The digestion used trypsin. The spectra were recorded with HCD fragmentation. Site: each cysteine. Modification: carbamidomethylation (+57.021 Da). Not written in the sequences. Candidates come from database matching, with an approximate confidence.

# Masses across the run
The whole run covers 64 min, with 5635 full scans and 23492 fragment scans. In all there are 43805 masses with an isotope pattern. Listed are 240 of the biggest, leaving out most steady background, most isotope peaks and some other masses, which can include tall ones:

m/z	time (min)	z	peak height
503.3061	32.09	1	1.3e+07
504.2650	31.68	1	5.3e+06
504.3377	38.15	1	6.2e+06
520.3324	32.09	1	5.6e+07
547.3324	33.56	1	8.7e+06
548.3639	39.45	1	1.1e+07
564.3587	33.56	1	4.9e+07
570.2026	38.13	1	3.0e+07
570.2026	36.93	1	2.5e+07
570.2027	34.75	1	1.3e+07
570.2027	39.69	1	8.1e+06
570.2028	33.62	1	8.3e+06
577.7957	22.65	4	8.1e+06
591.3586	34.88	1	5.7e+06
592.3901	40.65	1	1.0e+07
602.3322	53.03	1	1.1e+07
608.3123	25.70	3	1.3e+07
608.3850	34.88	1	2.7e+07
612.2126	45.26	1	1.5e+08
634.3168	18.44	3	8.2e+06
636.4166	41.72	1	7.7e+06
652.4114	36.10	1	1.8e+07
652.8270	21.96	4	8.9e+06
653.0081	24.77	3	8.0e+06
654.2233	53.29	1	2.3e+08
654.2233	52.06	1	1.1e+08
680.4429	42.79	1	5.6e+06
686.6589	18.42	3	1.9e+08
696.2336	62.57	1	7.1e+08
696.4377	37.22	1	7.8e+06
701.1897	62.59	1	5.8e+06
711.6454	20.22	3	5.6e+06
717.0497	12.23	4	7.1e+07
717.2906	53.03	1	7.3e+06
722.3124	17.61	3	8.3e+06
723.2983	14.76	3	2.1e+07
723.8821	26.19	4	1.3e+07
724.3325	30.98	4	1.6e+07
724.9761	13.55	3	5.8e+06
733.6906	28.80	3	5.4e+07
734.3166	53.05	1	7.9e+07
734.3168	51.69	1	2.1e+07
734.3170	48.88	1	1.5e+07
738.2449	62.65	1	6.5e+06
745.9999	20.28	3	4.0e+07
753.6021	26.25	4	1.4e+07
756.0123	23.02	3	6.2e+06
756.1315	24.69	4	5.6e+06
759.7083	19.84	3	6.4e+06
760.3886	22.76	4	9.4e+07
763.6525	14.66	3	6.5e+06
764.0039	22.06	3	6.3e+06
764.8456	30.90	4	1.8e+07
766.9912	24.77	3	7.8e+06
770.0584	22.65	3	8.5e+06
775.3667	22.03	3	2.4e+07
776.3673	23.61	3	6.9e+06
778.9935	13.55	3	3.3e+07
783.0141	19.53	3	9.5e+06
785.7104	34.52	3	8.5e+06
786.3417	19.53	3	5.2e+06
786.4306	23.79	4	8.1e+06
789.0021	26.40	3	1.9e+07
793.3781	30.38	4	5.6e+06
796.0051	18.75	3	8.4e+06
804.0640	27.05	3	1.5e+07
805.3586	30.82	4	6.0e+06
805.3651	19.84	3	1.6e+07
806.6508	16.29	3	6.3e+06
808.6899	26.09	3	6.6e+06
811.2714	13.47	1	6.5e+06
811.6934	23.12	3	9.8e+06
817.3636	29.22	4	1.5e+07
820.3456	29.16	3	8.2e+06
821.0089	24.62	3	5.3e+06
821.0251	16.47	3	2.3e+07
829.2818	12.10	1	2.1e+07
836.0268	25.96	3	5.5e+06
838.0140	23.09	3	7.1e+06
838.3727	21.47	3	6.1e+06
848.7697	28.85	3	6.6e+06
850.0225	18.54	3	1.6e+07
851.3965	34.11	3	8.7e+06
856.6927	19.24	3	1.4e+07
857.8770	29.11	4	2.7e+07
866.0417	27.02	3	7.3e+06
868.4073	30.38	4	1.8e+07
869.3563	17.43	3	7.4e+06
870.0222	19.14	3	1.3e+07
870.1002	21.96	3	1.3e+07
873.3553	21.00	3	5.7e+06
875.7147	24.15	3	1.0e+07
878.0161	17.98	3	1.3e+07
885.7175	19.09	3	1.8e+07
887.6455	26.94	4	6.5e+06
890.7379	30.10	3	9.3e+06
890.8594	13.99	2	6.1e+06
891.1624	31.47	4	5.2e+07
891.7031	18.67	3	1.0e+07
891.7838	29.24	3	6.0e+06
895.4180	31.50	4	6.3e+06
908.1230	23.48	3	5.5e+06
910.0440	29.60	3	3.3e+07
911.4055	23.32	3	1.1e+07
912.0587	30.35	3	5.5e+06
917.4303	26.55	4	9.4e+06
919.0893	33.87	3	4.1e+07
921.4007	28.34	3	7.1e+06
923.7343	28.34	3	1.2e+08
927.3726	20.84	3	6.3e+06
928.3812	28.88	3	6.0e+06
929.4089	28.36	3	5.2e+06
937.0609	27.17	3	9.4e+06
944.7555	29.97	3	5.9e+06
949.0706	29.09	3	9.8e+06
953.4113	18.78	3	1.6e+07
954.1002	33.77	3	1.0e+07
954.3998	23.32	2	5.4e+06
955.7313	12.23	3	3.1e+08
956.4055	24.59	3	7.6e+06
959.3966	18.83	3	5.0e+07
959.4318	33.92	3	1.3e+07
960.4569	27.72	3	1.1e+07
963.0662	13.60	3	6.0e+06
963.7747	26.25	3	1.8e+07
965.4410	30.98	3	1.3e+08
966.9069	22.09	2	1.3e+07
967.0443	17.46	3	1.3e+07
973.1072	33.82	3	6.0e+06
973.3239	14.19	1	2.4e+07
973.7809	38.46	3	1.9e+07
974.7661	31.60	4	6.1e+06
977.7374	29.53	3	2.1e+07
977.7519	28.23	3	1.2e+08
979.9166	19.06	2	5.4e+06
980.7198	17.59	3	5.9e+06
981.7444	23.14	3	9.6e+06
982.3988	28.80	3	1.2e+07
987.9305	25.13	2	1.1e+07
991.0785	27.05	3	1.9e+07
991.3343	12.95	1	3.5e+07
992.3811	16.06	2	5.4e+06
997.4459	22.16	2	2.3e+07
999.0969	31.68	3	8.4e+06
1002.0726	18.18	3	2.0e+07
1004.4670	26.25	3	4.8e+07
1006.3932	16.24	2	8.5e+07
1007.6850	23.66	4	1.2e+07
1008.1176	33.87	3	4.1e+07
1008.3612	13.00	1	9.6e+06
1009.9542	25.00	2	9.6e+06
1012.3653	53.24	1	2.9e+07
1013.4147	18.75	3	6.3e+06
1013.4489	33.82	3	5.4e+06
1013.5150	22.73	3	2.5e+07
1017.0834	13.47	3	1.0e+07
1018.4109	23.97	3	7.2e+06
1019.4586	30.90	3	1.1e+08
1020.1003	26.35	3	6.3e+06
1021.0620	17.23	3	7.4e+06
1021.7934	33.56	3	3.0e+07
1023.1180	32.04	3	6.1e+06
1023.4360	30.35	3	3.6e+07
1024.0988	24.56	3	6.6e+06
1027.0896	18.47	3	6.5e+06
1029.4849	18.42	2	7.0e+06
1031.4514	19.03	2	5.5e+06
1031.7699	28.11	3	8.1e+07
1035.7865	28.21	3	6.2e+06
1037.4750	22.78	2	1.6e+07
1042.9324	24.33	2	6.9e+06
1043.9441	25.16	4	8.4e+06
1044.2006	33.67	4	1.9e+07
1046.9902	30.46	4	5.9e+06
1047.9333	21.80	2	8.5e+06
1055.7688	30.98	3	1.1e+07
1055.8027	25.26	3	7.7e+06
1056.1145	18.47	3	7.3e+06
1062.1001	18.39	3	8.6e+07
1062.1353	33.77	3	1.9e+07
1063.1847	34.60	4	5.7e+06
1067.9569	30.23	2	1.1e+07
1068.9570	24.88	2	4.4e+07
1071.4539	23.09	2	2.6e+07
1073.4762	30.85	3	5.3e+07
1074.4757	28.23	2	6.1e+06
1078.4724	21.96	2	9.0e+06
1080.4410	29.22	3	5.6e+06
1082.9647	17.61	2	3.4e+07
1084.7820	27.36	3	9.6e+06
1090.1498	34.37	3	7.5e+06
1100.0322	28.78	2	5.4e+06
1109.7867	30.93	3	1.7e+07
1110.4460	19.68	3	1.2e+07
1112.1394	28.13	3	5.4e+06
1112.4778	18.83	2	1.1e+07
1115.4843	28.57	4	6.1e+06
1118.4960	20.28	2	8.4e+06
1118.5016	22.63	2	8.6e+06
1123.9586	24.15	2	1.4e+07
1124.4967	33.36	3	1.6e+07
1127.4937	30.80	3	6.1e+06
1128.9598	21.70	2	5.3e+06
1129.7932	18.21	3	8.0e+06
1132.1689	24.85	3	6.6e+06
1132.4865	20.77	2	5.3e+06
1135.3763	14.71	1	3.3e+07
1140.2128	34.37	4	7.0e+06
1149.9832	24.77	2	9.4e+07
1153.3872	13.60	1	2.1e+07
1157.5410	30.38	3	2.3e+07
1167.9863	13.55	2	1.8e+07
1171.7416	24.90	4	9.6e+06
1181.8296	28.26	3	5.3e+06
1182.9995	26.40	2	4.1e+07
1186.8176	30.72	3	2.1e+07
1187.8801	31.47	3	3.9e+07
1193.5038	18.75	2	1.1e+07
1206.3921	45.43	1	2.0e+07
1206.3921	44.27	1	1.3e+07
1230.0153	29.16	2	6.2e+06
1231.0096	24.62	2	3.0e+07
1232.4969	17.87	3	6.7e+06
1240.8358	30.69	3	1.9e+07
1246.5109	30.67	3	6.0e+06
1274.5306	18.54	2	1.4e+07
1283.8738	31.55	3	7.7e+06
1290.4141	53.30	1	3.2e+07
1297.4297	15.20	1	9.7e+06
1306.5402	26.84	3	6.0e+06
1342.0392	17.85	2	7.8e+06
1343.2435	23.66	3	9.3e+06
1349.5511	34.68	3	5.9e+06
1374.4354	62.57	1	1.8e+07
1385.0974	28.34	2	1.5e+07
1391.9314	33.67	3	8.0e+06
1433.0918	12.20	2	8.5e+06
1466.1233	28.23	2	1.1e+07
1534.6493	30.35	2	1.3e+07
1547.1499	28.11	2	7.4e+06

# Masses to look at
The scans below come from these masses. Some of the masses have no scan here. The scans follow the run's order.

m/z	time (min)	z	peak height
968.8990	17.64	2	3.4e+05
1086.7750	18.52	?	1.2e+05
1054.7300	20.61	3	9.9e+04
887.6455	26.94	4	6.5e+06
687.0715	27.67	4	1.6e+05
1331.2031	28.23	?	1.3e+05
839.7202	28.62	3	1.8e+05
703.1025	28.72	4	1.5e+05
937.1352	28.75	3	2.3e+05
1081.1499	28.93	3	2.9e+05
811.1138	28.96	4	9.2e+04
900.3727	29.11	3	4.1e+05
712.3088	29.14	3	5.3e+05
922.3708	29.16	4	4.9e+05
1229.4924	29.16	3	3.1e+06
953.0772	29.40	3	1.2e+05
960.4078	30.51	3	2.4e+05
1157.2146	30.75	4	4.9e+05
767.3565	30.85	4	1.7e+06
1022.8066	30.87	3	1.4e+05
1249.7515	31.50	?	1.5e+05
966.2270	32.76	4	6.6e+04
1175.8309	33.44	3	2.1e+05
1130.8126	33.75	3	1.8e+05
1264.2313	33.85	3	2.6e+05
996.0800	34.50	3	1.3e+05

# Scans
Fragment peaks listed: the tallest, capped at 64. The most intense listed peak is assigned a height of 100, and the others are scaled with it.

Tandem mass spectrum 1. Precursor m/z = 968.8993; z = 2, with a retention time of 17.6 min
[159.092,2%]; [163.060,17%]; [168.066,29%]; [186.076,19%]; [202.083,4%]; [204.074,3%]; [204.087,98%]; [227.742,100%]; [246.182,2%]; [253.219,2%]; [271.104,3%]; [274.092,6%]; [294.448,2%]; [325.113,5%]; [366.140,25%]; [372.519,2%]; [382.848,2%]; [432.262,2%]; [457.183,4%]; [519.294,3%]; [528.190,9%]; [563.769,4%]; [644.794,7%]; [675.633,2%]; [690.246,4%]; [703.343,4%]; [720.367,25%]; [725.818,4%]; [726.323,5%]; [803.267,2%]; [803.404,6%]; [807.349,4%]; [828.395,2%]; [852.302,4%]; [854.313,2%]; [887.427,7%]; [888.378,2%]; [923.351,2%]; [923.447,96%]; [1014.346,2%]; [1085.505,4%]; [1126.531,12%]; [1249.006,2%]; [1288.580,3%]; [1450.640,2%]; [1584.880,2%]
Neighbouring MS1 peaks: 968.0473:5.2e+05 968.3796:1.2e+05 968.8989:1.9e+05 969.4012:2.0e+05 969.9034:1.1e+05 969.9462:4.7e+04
Ion assignments:
- y4, 432.262
- y5 +S, 519.294
- b2 +NS, 202.083
- b3-H2O, 271.104
- HexNAc-2H2O, 168.066
- HexNAc-H2O, 186.076
- HexNAc, 204.087
- HexHexNAc, 366.140
- Hex2HexNAc, 528.190
- Y2²⁺, 563.769
- Y3²⁺, 644.794
- Y0, 720.367
- Y4²⁺, 725.818
- Y1, 923.447
- Y2, 1126.531
- Y3, 1288.580
- Y4, 1450.640
- Y4²⁺ M+1, 726.323
Top candidate: N(HexNAc2Hex5)SSSLGR
Certainty: probable

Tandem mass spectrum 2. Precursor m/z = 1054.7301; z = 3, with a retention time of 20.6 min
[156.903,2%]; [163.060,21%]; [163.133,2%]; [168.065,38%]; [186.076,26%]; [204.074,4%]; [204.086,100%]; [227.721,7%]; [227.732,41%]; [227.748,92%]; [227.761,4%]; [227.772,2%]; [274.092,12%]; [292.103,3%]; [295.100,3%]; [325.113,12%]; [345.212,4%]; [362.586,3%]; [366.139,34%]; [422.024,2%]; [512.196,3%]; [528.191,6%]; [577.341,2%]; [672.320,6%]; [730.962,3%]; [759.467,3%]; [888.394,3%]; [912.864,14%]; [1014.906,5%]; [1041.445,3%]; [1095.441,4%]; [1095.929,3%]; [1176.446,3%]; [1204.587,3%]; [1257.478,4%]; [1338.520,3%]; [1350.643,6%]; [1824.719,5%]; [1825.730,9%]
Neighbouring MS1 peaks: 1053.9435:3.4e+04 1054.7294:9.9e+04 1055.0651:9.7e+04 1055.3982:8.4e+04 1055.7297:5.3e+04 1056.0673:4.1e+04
Ion assignments:
- y3 +PTK, 345.212
- y6 +PDD, 672.320
- y8 +SE, 888.394
- HexNAc-2H2O, 168.065
- HexNAc-H2O, 186.076
- HexNAc, 204.086
- HexHexNAc, 366.139
- Hex2HexNAc, 528.191
- Y1²⁺, 912.864
- Y3²⁺, 1095.441
- Y4²⁺, 1176.446
- Y5²⁺, 1257.478
- Y1, 1824.719
- Y1 M+1, 1825.730
Top candidate: ECLGNCSEPDDPTK, glycosylated (about 1541 Da of glycan, composition uncertain)
Certainty: probable

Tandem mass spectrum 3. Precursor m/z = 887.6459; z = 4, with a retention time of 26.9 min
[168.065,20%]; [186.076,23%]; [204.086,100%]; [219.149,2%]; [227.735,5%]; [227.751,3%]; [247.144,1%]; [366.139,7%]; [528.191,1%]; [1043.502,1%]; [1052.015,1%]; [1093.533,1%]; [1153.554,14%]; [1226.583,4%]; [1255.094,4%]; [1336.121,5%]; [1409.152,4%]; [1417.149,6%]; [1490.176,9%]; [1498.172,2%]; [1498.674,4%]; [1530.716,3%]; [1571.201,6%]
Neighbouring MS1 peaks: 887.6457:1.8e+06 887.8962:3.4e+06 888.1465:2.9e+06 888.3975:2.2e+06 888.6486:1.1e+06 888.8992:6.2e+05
Ion assignments: none
Top candidate: none found

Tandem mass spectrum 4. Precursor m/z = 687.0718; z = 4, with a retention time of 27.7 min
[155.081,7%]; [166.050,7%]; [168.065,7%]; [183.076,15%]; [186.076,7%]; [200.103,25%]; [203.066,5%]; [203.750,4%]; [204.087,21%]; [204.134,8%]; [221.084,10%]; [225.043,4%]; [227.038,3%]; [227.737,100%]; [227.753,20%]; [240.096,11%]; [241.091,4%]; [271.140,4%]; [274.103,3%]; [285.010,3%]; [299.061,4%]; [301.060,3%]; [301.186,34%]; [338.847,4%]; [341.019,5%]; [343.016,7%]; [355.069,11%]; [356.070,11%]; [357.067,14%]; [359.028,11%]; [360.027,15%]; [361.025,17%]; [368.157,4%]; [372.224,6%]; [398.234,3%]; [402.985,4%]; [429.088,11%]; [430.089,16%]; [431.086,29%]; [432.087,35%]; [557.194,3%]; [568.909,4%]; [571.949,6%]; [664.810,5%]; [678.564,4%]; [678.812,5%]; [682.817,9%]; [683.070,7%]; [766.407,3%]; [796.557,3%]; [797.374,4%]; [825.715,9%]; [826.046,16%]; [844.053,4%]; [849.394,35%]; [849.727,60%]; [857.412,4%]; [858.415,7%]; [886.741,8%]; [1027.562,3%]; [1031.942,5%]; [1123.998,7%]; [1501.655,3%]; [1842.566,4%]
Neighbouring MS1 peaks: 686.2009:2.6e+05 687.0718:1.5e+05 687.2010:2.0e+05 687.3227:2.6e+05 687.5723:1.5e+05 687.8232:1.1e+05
Ion assignments:
- y2 +GK, 204.134
- y3 +P, 301.186
- y4 +A, 372.224
- y25³⁺, 825.715
- y26³⁺ +A, 849.394
- b2 +AQ, 200.103
- b3 +A, 271.140
- b2-NH3, 183.076
- p-NH3⁴⁺, 682.817
- p-NH3⁴⁺ M+1, 683.070
- y25³⁺ M+1, 826.046
- y26³⁺ M+1, 849.727
Top candidate: AQASGSSHCGPNLSHPDDSGLNALAPGK
Certainty: possible

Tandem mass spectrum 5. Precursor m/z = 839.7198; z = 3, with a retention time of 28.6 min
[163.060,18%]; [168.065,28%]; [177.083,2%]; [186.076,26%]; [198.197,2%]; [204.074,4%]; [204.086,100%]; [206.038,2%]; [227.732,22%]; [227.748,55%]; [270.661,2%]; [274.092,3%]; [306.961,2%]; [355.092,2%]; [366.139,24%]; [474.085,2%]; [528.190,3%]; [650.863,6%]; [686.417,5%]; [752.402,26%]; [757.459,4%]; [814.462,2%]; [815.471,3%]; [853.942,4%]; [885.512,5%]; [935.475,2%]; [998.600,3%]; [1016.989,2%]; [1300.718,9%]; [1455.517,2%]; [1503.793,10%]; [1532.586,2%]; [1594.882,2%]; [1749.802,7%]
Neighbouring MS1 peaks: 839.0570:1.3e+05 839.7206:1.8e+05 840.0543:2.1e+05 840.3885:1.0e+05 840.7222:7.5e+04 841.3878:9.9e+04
Ion assignments:
- y7, 686.417
- y8 +A, 757.459
- y9 +Q, 885.512
- y10 +I, 998.600
- HexNAc-2H2O, 168.065
- HexNAc-H2O, 186.076
- HexNAc, 204.086
- HexHexNAc, 366.139
- Hex2HexNAc, 528.190
- Y0²⁺, 650.863
- Y1²⁺, 752.402
- Y2²⁺, 853.942
- Y0, 1300.718
- Y1, 1503.793
Top candidate: N(HexNAc2Hex5)STIQAANLAGLK
Certainty: probable

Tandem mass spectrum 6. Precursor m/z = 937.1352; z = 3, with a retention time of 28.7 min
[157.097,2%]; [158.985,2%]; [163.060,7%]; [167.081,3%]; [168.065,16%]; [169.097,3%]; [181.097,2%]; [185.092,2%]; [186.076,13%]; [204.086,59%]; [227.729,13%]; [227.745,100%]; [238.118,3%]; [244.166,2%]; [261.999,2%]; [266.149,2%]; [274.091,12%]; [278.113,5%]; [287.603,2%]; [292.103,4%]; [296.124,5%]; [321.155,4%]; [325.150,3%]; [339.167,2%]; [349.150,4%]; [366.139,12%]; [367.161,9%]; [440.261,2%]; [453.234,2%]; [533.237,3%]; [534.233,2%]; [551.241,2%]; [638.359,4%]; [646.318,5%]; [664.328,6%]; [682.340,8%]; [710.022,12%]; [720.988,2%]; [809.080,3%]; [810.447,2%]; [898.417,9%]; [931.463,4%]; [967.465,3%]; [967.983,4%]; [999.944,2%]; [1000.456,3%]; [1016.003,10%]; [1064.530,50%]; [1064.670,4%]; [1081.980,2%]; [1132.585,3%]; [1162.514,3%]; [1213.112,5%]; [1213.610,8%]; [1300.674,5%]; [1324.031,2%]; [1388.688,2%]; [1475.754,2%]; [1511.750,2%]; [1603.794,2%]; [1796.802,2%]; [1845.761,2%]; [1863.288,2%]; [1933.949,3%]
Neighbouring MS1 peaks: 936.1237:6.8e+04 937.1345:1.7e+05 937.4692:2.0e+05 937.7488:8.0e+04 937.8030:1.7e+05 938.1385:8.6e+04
Ion assignments:
- y4, 440.261
- y6 +PT, 638.359
- y8 +TA, 810.447
- y12, 1132.585
- y14 +PA, 1300.674
- y20, 1933.949
- y21²⁺ +P, 1016.003
- y22²⁺ +P, 1064.530
- y25²⁺ +PSI, 1213.112
- b7, 682.340
- b3-H2O, 296.124
- b4-H2O, 367.161
- b6-H2O, 551.241
- b7-H2O, 664.328
- p-NH3³⁺, 931.463
- PPA internal, 266.149
- y25²⁺ M+1, 1213.610
Top candidate: EPSAPSIPPPAYQSSPAGGHATAPTPAPR
Certainty: probable

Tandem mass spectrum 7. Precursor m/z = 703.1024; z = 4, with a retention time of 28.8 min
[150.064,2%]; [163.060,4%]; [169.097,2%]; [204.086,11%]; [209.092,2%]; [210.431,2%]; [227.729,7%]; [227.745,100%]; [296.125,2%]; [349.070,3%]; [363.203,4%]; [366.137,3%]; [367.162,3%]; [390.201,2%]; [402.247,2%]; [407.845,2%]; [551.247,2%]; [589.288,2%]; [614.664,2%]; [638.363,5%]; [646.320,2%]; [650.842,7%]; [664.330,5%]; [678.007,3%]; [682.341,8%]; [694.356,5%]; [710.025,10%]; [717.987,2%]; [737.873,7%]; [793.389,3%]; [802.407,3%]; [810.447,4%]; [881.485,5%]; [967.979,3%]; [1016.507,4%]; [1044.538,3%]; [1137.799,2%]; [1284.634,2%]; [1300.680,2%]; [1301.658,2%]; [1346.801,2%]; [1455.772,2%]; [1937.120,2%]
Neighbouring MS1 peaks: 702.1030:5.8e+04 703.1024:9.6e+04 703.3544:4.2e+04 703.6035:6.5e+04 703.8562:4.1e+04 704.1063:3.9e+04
Same neutral mass as scan 6, in a different charge state and at about the same time. Shared peaks include scan 6's b7, y6, y8 and y14.
Ion assignments:
- y6, 638.363
- y8 +TA, 810.447
- y9 +A, 881.485
- y14, 1300.680
- y14²⁺, 650.842
- y15²⁺ +S, 694.356
- y16²⁺ +S, 737.873
- y18³⁺ +YQ, 589.288
- y22³⁺, 710.025
- b7, 682.341
- b11, 1044.538
- y17-NH3²⁺, 793.389
- b2-H2O, 209.092
- b3-H2O, 296.125
- b4-H2O, 367.162
- b6-H2O, 551.247
- b7-H2O, 664.330
- PPPA internal, 363.203
Top candidate: EPSAPSIPPPAYQSSPAGGHATAPTPAPR
Certainty: probable

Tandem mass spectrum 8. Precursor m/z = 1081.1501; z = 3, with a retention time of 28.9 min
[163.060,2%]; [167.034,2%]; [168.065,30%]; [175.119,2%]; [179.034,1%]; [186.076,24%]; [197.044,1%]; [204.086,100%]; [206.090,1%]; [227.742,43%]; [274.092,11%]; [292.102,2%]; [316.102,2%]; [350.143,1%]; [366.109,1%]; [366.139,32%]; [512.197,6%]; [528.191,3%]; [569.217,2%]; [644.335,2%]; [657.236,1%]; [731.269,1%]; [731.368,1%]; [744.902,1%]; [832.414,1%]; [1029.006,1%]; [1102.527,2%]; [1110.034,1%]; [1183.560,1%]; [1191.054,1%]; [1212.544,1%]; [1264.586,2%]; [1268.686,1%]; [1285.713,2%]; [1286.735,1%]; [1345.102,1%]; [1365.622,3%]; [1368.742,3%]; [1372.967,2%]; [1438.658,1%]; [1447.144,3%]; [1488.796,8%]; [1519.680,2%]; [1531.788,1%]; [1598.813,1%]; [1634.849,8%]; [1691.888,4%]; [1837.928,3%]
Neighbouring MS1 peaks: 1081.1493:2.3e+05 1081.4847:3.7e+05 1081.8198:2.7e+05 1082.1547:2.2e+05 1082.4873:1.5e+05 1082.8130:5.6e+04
Ion assignments:
- y1 +R, 175.119
- y6, 644.335
- y7 +S, 731.368
- y8 +T, 832.414
- HexNAc-2H2O, 168.065
- HexNAc-H2O, 186.076
- HexNAc, 204.086
- HexHexNAc, 366.139
- HexHexNAcFuc, 512.197
- Hex2HexNAc, 528.191
- Y1²⁺, 744.902
- Y0, 1285.713
- Y1, 1488.796
- Y1+Fuc, 1634.849
- Y2, 1691.888
- Y2+Fuc, 1837.928
Top candidate: LLNLTSPEATAR with an N-glycan of about 1956 Da, composition not settled
Certainty: probable

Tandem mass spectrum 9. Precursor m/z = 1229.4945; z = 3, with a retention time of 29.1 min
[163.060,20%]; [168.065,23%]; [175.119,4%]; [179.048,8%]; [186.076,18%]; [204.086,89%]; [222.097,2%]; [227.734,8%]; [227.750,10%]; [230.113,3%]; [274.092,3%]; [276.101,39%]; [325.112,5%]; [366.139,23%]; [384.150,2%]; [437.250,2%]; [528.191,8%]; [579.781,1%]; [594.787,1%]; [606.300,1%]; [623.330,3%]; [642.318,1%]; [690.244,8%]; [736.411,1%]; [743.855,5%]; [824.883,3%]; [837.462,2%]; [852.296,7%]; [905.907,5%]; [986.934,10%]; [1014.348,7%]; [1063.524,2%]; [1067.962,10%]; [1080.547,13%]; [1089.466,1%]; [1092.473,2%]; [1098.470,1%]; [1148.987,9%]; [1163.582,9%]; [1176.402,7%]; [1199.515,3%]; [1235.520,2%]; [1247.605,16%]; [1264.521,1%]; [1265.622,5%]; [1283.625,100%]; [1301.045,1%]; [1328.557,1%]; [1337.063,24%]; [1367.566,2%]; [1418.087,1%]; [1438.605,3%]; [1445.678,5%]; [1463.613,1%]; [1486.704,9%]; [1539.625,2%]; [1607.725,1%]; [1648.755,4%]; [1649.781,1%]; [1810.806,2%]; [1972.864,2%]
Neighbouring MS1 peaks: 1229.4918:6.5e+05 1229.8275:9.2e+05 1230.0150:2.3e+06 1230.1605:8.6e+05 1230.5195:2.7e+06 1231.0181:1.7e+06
Ion assignments:
- y1 +R, 175.119
- y3 +YV, 437.250
- y4 +W, 623.330
- y5 +I, 736.411
- y6 +T, 837.462
- y4-NH3, 606.300
- HexNAc-2H2O, 168.065
- HexNAc-H2O, 186.076
- HexNAc, 204.086
- HexHexNAc, 366.139
- Hex2HexNAc, 528.191
- Y1²⁺, 642.318
- Y2²⁺, 743.855
- Y3²⁺, 824.883
- Y4²⁺, 905.907
- Y5²⁺, 986.934
- Y0, 1080.547
- Y1, 1283.625
- Y2, 1486.704
- Y3, 1648.755
- Y4, 1810.806
- Y5, 1972.864
Top candidate: NETIWYVR plus an N-glycan near 2604 Da; its composition is open, taking the precursor as the M+2 isotope peak
Certainty: probable

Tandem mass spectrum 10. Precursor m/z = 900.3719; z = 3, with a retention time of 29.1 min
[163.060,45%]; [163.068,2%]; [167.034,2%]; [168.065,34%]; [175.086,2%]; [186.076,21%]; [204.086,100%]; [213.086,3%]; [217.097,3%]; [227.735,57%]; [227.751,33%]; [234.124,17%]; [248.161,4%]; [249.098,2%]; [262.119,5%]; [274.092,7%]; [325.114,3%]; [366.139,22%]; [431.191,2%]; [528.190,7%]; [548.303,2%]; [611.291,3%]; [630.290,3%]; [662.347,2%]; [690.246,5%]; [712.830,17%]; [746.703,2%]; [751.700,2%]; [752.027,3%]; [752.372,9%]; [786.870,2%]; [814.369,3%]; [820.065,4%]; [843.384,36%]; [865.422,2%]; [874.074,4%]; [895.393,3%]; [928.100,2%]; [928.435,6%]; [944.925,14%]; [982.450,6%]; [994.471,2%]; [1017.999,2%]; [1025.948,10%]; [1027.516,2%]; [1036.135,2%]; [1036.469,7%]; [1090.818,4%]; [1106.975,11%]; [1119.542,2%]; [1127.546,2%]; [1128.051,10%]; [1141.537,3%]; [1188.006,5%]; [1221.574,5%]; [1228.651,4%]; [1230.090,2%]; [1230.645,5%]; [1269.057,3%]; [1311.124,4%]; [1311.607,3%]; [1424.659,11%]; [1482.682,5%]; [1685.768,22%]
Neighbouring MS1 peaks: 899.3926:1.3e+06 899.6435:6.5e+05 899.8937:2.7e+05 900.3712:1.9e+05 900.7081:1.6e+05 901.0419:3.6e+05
Ion assignments:
- y2 +TK, 248.161
- y5 +NSV, 548.303
- y6 +N, 662.347
- y11, 1221.574
- y11²⁺, 611.291
- b2 +NF, 262.119
- a2, 234.124
- HexNAc-2H2O, 168.065
- HexNAc-H2O, 186.076
- HexNAc, 204.086
- HexHexNAc, 366.139
- Hex2HexNAc, 528.190
- Y2³⁺, 630.290
- Y1²⁺, 843.384
- Y2²⁺, 944.925
- Y3²⁺, 1025.948
- Y4²⁺, 1106.975
- Y5²⁺, 1188.006
- Y0, 1482.682
- Y1, 1685.768
- PD internal, 213.086
- FPDA internal, 431.191
Top candidate: NFPDAFEN(HexNAc2Hex5)NSVTK
Certainty: probable

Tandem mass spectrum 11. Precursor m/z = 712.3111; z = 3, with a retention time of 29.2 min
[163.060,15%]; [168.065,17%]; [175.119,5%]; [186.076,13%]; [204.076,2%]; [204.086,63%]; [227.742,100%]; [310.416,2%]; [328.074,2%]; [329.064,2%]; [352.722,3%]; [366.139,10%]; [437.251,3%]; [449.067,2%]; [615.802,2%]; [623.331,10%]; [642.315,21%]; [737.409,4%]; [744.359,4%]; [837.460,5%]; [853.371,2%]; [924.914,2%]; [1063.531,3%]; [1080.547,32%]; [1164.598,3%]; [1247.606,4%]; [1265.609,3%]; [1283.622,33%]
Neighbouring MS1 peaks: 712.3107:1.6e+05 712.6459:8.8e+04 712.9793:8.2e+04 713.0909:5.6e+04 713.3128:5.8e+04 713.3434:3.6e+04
Ion assignments:
- y1 +R, 175.119
- y3 +YV, 437.251
- y4 +W, 623.331
- y6 +TI, 837.460
- HexNAc-2H2O, 168.065
- HexNAc-H2O, 186.076
- HexNAc, 204.086
- HexHexNAc, 366.139
- Y1²⁺, 642.315
- Y0, 1080.547
- Y1, 1283.622
Top candidate: N(HexNAc2Hex4)ETIWYVR
Certainty: probable

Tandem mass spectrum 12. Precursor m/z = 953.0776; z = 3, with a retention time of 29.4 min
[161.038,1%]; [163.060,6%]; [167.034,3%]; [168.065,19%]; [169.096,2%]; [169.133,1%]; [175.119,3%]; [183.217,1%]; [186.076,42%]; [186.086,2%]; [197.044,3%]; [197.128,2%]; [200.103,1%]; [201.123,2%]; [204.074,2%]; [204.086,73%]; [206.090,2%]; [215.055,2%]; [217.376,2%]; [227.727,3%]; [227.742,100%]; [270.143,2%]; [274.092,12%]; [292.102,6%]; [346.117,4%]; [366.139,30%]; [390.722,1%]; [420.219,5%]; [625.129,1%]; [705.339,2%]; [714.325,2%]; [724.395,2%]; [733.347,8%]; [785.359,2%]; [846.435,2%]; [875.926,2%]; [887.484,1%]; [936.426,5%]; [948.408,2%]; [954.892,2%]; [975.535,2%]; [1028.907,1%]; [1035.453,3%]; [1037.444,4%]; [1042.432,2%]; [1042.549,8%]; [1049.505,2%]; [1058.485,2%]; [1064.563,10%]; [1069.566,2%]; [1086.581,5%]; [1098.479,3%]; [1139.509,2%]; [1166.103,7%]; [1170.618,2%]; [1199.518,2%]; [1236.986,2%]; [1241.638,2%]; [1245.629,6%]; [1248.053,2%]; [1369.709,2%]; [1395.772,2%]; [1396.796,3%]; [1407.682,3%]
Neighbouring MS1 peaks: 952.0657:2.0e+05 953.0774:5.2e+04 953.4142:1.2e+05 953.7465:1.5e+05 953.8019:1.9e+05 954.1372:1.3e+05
Ion assignments:
- y1 +R, 175.119
- y5, 705.339
- y7 +NE, 948.408
- y8 +S, 1035.453
- b2 +NA, 186.086
- b3 +C, 346.117
- b7, 714.325
- b8 +A, 785.359
- y22-NH3²⁺, 1199.518
- y23-NH3²⁺, 1248.053
Top candidate: NACPATVAPVCGSDASTYSNECELQR
Certainty: probable

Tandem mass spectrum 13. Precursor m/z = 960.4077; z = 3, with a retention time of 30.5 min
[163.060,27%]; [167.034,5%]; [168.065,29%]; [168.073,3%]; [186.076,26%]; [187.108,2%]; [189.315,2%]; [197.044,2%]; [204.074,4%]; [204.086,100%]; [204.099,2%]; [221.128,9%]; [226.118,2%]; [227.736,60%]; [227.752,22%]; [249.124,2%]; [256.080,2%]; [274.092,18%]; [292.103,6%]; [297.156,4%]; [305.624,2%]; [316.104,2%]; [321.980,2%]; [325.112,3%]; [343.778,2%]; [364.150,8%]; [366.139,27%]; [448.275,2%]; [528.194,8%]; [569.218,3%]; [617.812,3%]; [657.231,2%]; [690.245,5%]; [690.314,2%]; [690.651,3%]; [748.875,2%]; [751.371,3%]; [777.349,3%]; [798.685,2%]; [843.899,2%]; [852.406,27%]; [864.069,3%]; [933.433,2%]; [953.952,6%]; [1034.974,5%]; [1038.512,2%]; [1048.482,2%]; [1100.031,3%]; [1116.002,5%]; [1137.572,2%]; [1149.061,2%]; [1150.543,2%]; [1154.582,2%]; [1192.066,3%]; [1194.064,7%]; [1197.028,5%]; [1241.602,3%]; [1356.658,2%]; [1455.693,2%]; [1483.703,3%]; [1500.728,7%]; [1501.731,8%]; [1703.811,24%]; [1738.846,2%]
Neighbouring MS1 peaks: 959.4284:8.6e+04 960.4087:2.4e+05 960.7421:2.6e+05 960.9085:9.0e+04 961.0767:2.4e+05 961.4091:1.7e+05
Ion assignments:
- y4, 448.275
- y9, 1038.512
- y10 +V, 1137.572
- b2 +TF, 249.124
- b3 +D, 364.150
- y11-H2O²⁺, 617.812
- a2, 221.128
- HexNAc-2H2O, 168.065
- HexNAc-H2O, 186.076
- HexNAc, 204.086
- HexHexNAc, 366.139
- Hex2HexNAc, 528.194
- Y3³⁺, 690.314
- Y1²⁺, 852.406
- Y2²⁺, 953.952
- Y3²⁺, 1034.974
- Y4²⁺, 1116.002
- Y5²⁺, 1197.028
- Y0, 1500.728
- Y1, 1703.811
- VS internal, 187.108
- Y3³⁺ M+1, 690.651
- Y0 M+1, 1501.731
Top candidate: TFDVSNFQNSTIK, glycosylated (about 1378 Da of glycan, composition uncertain)
Certainty: probable

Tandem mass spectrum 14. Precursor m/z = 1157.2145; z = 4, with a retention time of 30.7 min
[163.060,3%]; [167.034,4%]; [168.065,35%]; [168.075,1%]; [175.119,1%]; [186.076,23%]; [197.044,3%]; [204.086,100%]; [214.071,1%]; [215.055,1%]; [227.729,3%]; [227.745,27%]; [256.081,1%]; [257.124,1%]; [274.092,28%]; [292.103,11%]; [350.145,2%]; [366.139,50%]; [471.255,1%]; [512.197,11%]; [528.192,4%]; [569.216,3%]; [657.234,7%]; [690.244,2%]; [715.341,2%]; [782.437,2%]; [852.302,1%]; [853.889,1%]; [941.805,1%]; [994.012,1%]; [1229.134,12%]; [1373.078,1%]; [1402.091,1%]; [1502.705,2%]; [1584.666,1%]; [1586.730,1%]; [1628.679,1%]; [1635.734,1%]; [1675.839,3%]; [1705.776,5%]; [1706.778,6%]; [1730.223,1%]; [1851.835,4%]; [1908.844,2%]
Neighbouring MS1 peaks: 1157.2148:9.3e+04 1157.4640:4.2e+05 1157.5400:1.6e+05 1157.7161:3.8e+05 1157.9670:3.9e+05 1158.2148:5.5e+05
Ion assignments: none
Top candidate: none found

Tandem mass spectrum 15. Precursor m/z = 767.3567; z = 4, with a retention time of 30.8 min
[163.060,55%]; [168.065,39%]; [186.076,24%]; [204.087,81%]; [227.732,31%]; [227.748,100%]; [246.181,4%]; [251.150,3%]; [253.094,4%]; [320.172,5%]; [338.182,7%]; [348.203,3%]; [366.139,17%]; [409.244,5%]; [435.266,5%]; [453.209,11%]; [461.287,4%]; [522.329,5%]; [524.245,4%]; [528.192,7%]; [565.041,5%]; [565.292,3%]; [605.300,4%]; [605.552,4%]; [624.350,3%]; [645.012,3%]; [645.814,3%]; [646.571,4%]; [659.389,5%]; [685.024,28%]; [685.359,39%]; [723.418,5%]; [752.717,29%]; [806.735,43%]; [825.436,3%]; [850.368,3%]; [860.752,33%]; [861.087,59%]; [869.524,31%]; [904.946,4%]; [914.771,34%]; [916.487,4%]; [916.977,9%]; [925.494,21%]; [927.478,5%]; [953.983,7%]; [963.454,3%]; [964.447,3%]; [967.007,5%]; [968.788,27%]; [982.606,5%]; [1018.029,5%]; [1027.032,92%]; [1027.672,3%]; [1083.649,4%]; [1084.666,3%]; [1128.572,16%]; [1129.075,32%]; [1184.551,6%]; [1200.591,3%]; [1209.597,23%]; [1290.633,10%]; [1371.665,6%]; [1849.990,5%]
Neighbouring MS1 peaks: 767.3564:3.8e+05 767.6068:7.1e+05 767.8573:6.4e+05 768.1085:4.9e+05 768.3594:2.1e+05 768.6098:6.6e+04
Ion assignments:
- y2 +VK, 246.181
- y3 +Y, 409.244
- y4 +L, 522.329
- y5 +H, 659.389
- y7 +PL, 869.524
- y7²⁺, 435.266
- y8 +L, 982.606
- y9 +T, 1083.649
- y14²⁺, 825.436
- b3 +LSH, 338.182
- b4 +D, 453.209
- b5 +A, 524.245
- b3-H2O, 320.172
- b8-H2O, 850.368
- b9-H2O, 963.454
- HexNAc-2H2O, 168.065
- HexNAc-H2O, 186.076
- HexNAc, 204.087
- HexHexNAc, 366.139
- Hex2HexNAc, 528.192
- Y3⁴⁺, 605.300
- Y4⁴⁺, 645.814
- Y1³⁺, 685.024
- Y2³⁺, 752.717
- Y3³⁺, 806.735
- Y4³⁺, 860.752
- Y5³⁺, 914.771
- Y0²⁺, 925.494
- Y1²⁺, 1027.032
- Y2²⁺, 1128.572
- Y3²⁺, 1209.597
- Y4²⁺, 1290.633
- Y0, 1849.990
- LH internal, 251.150
- HD internal, 253.094
- PLH internal, 348.203
- LPLH internal, 461.287
- PLHLY internal, 624.350
- PLHLYV internal, 723.418
- Y3⁴⁺ M+1, 605.552
- Y1³⁺ M+1, 685.359
- Y4³⁺ M+1, 861.087
- Y2²⁺ M+1, 1129.075
Top candidate: LSHDAN(HexNAc2Hex5)ETLPLHLYVK
Certainty: probable

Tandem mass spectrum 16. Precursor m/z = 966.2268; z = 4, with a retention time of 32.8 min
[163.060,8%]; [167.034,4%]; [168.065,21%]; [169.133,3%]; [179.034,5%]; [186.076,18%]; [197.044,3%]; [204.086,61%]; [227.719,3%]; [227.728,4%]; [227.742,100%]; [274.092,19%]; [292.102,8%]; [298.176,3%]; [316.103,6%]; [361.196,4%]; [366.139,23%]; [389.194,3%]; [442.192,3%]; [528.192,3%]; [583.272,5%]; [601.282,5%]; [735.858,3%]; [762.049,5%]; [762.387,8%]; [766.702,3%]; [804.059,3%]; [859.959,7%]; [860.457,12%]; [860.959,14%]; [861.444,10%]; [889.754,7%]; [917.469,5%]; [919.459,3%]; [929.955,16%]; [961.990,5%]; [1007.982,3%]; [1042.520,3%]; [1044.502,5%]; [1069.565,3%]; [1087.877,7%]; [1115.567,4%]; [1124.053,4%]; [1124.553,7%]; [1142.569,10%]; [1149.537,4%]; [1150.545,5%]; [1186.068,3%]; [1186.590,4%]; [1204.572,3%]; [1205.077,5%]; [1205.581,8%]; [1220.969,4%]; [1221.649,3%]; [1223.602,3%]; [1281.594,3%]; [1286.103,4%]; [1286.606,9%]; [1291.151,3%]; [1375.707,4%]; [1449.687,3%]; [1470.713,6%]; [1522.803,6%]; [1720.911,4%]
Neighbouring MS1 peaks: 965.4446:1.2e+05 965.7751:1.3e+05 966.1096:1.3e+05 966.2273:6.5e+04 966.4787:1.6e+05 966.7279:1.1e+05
Ion assignments:
- y16, 1470.713
- y16²⁺, 735.858
- y20²⁺, 929.955
- y22²⁺ +TQ, 1044.502
- y24²⁺ +PV, 1142.569
- y24³⁺, 762.049
- y27²⁺ +PLS, 1291.151
- y34³⁺, 1087.877
- b6, 601.282
- b13, 1281.594
- b6-H2O, 583.272
- y24³⁺ M+1, 762.387
Top candidate: SEPSSLPSQEAPAPLSPVTQPPGHPGPSAGPGLETSTGSR
Certainty: possible

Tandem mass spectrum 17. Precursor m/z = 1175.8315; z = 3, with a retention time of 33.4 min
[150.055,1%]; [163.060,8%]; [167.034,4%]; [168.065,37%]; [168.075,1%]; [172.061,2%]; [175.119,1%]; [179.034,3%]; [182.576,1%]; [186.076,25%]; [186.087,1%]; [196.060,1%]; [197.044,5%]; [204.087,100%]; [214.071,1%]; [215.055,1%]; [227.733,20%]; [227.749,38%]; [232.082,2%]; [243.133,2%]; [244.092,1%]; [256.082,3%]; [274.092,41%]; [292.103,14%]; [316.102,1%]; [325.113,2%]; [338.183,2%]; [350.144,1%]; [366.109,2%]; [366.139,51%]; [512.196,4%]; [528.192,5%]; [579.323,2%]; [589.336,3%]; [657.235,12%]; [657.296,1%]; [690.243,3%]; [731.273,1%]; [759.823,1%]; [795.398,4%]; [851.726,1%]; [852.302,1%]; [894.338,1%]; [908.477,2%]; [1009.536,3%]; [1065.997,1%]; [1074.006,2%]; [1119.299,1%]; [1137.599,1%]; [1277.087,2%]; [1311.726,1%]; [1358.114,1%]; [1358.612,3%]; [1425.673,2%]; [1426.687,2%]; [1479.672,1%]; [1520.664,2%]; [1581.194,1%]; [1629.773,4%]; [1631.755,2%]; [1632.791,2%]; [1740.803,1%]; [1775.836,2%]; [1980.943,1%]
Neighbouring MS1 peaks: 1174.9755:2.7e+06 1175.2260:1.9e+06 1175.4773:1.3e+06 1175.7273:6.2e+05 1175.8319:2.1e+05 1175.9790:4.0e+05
Ion assignments:
- y1 +R, 175.119
- y2 +Y, 338.183
- y4 +QI, 579.323
- y6 +TD, 795.398
- y7 +I, 908.477
- y8 +T, 1009.536
- y9 +Q, 1137.599
- b2 +LE, 243.133
- HexNAc-2H2O, 168.065
- HexNAc-H2O, 186.076
- HexNAc, 204.087
- HexHexNAc, 366.139
- Hex2HexNAc, 528.192
- Y2³⁺, 851.726
- Y0²⁺, 1074.006
- Y2²⁺, 1277.087
- Y3²⁺, 1358.114
- DQ internal, 244.092
- Y3²⁺ M+1, 1358.612
Top candidate: LEDFNYNNQTITDQIYR with an N-glycan of about 1378 Da, composition not settled
Certainty: probable

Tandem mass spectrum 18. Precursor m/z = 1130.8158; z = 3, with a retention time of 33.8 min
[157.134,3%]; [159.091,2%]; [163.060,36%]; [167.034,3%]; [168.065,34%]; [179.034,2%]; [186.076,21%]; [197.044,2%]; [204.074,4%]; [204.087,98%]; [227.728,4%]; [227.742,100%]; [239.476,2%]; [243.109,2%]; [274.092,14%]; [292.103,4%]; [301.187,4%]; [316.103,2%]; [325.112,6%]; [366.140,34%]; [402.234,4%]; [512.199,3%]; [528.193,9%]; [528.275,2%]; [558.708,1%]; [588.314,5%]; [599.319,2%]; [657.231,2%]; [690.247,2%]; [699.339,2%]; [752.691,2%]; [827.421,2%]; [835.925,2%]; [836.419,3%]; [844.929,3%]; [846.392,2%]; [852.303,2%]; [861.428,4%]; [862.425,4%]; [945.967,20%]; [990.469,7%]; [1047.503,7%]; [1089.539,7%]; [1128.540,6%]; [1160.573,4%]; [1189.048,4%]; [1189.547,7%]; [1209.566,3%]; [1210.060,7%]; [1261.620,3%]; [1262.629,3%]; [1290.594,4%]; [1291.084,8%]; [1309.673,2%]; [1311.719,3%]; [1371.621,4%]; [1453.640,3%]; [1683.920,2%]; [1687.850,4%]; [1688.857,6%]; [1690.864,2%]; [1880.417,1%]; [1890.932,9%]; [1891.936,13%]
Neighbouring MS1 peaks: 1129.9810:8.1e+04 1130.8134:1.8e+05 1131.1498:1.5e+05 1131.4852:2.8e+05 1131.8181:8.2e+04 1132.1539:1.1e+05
Ion assignments:
- y3 +GPK, 301.187
- y4 +T, 402.234
- y5 +W, 588.314
- y7 +CI, 861.428
- y8 +E, 990.469
- y9 +V, 1089.539
- y10 +A, 1160.573
- y11 +T, 1261.620
- b5, 528.275
- b6 +A, 599.319
- b8 +VE, 827.421
- a2, 157.134
- HexNAc-2H2O, 168.065
- HexNAc-H2O, 186.076
- HexNAc, 204.087
- HexHexNAc, 366.140
- Hex2HexNAc, 528.193
- Y3³⁺, 752.691
- Y1²⁺, 945.967
- Y2²⁺, 1047.503
- Y3²⁺, 1128.540
- Y4²⁺, 1209.566
- Y5²⁺, 1290.594
- Y0, 1687.850
- Y1, 1890.932
- NQ internal, 243.109
- immonium W, 159.091
- y7 M+1, 862.425
- Y4²⁺ M+1, 1210.060
- y11 M+1, 1262.629
- Y5²⁺ M+1, 1291.084
- Y0 M+1, 1688.857
- Y1 M+1, 1891.936
Top candidate: AINQTAVECIWTGPK carrying about 1703 Da of N-glycan of unsettled composition
Certainty: probable

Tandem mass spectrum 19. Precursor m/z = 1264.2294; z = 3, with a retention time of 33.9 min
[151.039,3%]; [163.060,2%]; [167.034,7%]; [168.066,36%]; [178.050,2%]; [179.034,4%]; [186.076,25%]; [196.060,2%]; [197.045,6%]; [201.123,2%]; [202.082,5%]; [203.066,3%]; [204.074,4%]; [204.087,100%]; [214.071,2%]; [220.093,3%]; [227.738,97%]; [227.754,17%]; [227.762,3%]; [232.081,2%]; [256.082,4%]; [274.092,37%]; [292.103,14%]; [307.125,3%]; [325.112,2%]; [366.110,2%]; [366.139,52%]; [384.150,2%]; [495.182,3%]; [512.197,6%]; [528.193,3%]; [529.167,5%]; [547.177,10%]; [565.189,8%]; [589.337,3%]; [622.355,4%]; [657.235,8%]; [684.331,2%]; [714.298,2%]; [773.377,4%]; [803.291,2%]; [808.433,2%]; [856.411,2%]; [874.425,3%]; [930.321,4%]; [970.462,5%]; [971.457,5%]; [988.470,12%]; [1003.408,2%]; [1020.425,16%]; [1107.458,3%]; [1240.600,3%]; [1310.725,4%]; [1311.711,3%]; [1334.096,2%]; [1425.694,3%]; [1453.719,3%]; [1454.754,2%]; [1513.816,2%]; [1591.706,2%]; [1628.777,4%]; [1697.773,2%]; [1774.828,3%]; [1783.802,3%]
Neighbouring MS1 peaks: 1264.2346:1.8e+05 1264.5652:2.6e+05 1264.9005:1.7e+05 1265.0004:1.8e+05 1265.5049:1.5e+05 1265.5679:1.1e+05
Ion assignments:
- y2 +NS, 220.093
- y3 +S, 307.125
- y10, 1020.425
- y11 +S, 1107.458
- b2 +SL, 201.123
- b8, 773.377
- b9 +T, 874.425
- b10 +N, 988.470
- b15, 1453.719
- y2-H2O, 202.082
- y2-NH3, 203.066
- y10-NH3, 1003.408
- b7-H2O, 684.331
- b9-H2O, 856.411
- b10-H2O, 970.462
- b10-NH3, 971.457
Top candidate: SLTGQNTATNPPGLTGVGFSSSSSSSSSSSPSNENATSNS
Certainty: possible

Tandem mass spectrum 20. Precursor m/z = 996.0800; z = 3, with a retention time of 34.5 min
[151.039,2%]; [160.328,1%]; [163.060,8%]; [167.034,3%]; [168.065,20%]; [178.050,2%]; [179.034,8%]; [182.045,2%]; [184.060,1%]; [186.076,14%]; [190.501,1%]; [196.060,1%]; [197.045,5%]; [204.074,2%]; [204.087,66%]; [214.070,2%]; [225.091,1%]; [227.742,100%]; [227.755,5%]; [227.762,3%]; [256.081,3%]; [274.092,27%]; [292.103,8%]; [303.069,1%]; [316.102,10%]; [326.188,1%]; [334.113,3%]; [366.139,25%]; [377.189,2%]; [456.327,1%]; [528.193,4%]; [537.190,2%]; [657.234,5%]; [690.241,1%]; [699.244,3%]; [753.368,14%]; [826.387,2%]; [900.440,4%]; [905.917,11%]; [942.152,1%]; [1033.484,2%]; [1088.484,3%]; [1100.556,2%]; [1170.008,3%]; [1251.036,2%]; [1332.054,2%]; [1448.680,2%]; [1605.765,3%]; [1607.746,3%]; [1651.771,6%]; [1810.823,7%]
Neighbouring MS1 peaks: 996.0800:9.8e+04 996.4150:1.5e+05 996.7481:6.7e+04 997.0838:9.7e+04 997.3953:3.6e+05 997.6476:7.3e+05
Ion assignments:
- y6, 753.368
- y6²⁺, 377.189
- y7 +F, 900.440
- y9 +SL, 1100.556
- HexNAc-2H2O, 168.065
- HexNAc-H2O, 186.076
- HexNAc, 204.087
- HexHexNAc, 366.139
- Hex2HexNAc, 528.193
- Y1²⁺, 905.917
- Y3²⁺, 1088.484
- Y0, 1607.746
- Y1, 1810.823
Top candidate: YTNESLFPGYNFR plus an N-glycan near 1378 Da; its composition is open
Certainty: probable

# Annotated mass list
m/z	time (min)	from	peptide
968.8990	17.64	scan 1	N(HexNAc2Hex5)SSSLGR
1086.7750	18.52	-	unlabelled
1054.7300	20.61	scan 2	ECLGNCSEPDDPTK, glycosylated (about 1541 Da of glycan, composition uncertain)
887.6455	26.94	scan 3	unlabelled
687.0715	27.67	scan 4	AQASGSSHCGPNLSHPDDSGLNALAPGK (uncertain)
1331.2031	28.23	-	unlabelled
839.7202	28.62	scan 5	N(HexNAc2Hex5)STIQAANLAGLK
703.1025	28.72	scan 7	EPSAPSIPPPAYQSSPAGGHATAPTPAPR
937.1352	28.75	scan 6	EPSAPSIPPPAYQSSPAGGHATAPTPAPR
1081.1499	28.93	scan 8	LLNLTSPEATAR with an N-glycan of about 1956 Da, composition not settled
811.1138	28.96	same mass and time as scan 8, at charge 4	LLNLTSPEATAR with an N-glycan of about 1956 Da, composition not settled
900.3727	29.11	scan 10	NFPDAFEN(HexNAc2Hex5)NSVTK
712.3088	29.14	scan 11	N(HexNAc2Hex4)ETIWYVR
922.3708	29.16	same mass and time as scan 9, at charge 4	NETIWYVR, glycosylated (about 2604 Da of glycan, composition uncertain), taking the precursor as the M+2 isotope peak
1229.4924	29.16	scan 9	NETIWYVR carrying about 2604 Da of N-glycan of unsettled composition, taking the precursor as the M+2 isotope peak
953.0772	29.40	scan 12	NACPATVAPVCGSDASTYSNECELQR
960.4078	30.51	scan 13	TFDVSNFQNSTIK plus an N-glycan near 1378 Da; its composition is open
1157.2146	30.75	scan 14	unlabelled
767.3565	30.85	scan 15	LSHDAN(HexNAc2Hex5)ETLPLHLYVK
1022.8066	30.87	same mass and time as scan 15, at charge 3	LSHDAN(HexNAc2Hex5)ETLPLHLYVK
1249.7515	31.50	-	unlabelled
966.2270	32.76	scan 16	SEPSSLPSQEAPAPLSPVTQPPGHPGPSAGPGLETSTGSR (uncertain)
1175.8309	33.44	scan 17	LEDFNYNNQTITDQIYR plus an N-glycan near 1378 Da; its composition is open
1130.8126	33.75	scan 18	AINQTAVECIWTGPK carrying about 1703 Da of N-glycan of unsettled composition
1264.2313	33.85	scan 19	SLTGQNTATNPPGLTGVGFSSSSSSSSSSSPSNENATSNS (uncertain)
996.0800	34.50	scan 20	YTNESLFPGYNFR, glycosylated (about 1378 Da of glycan, composition uncertain)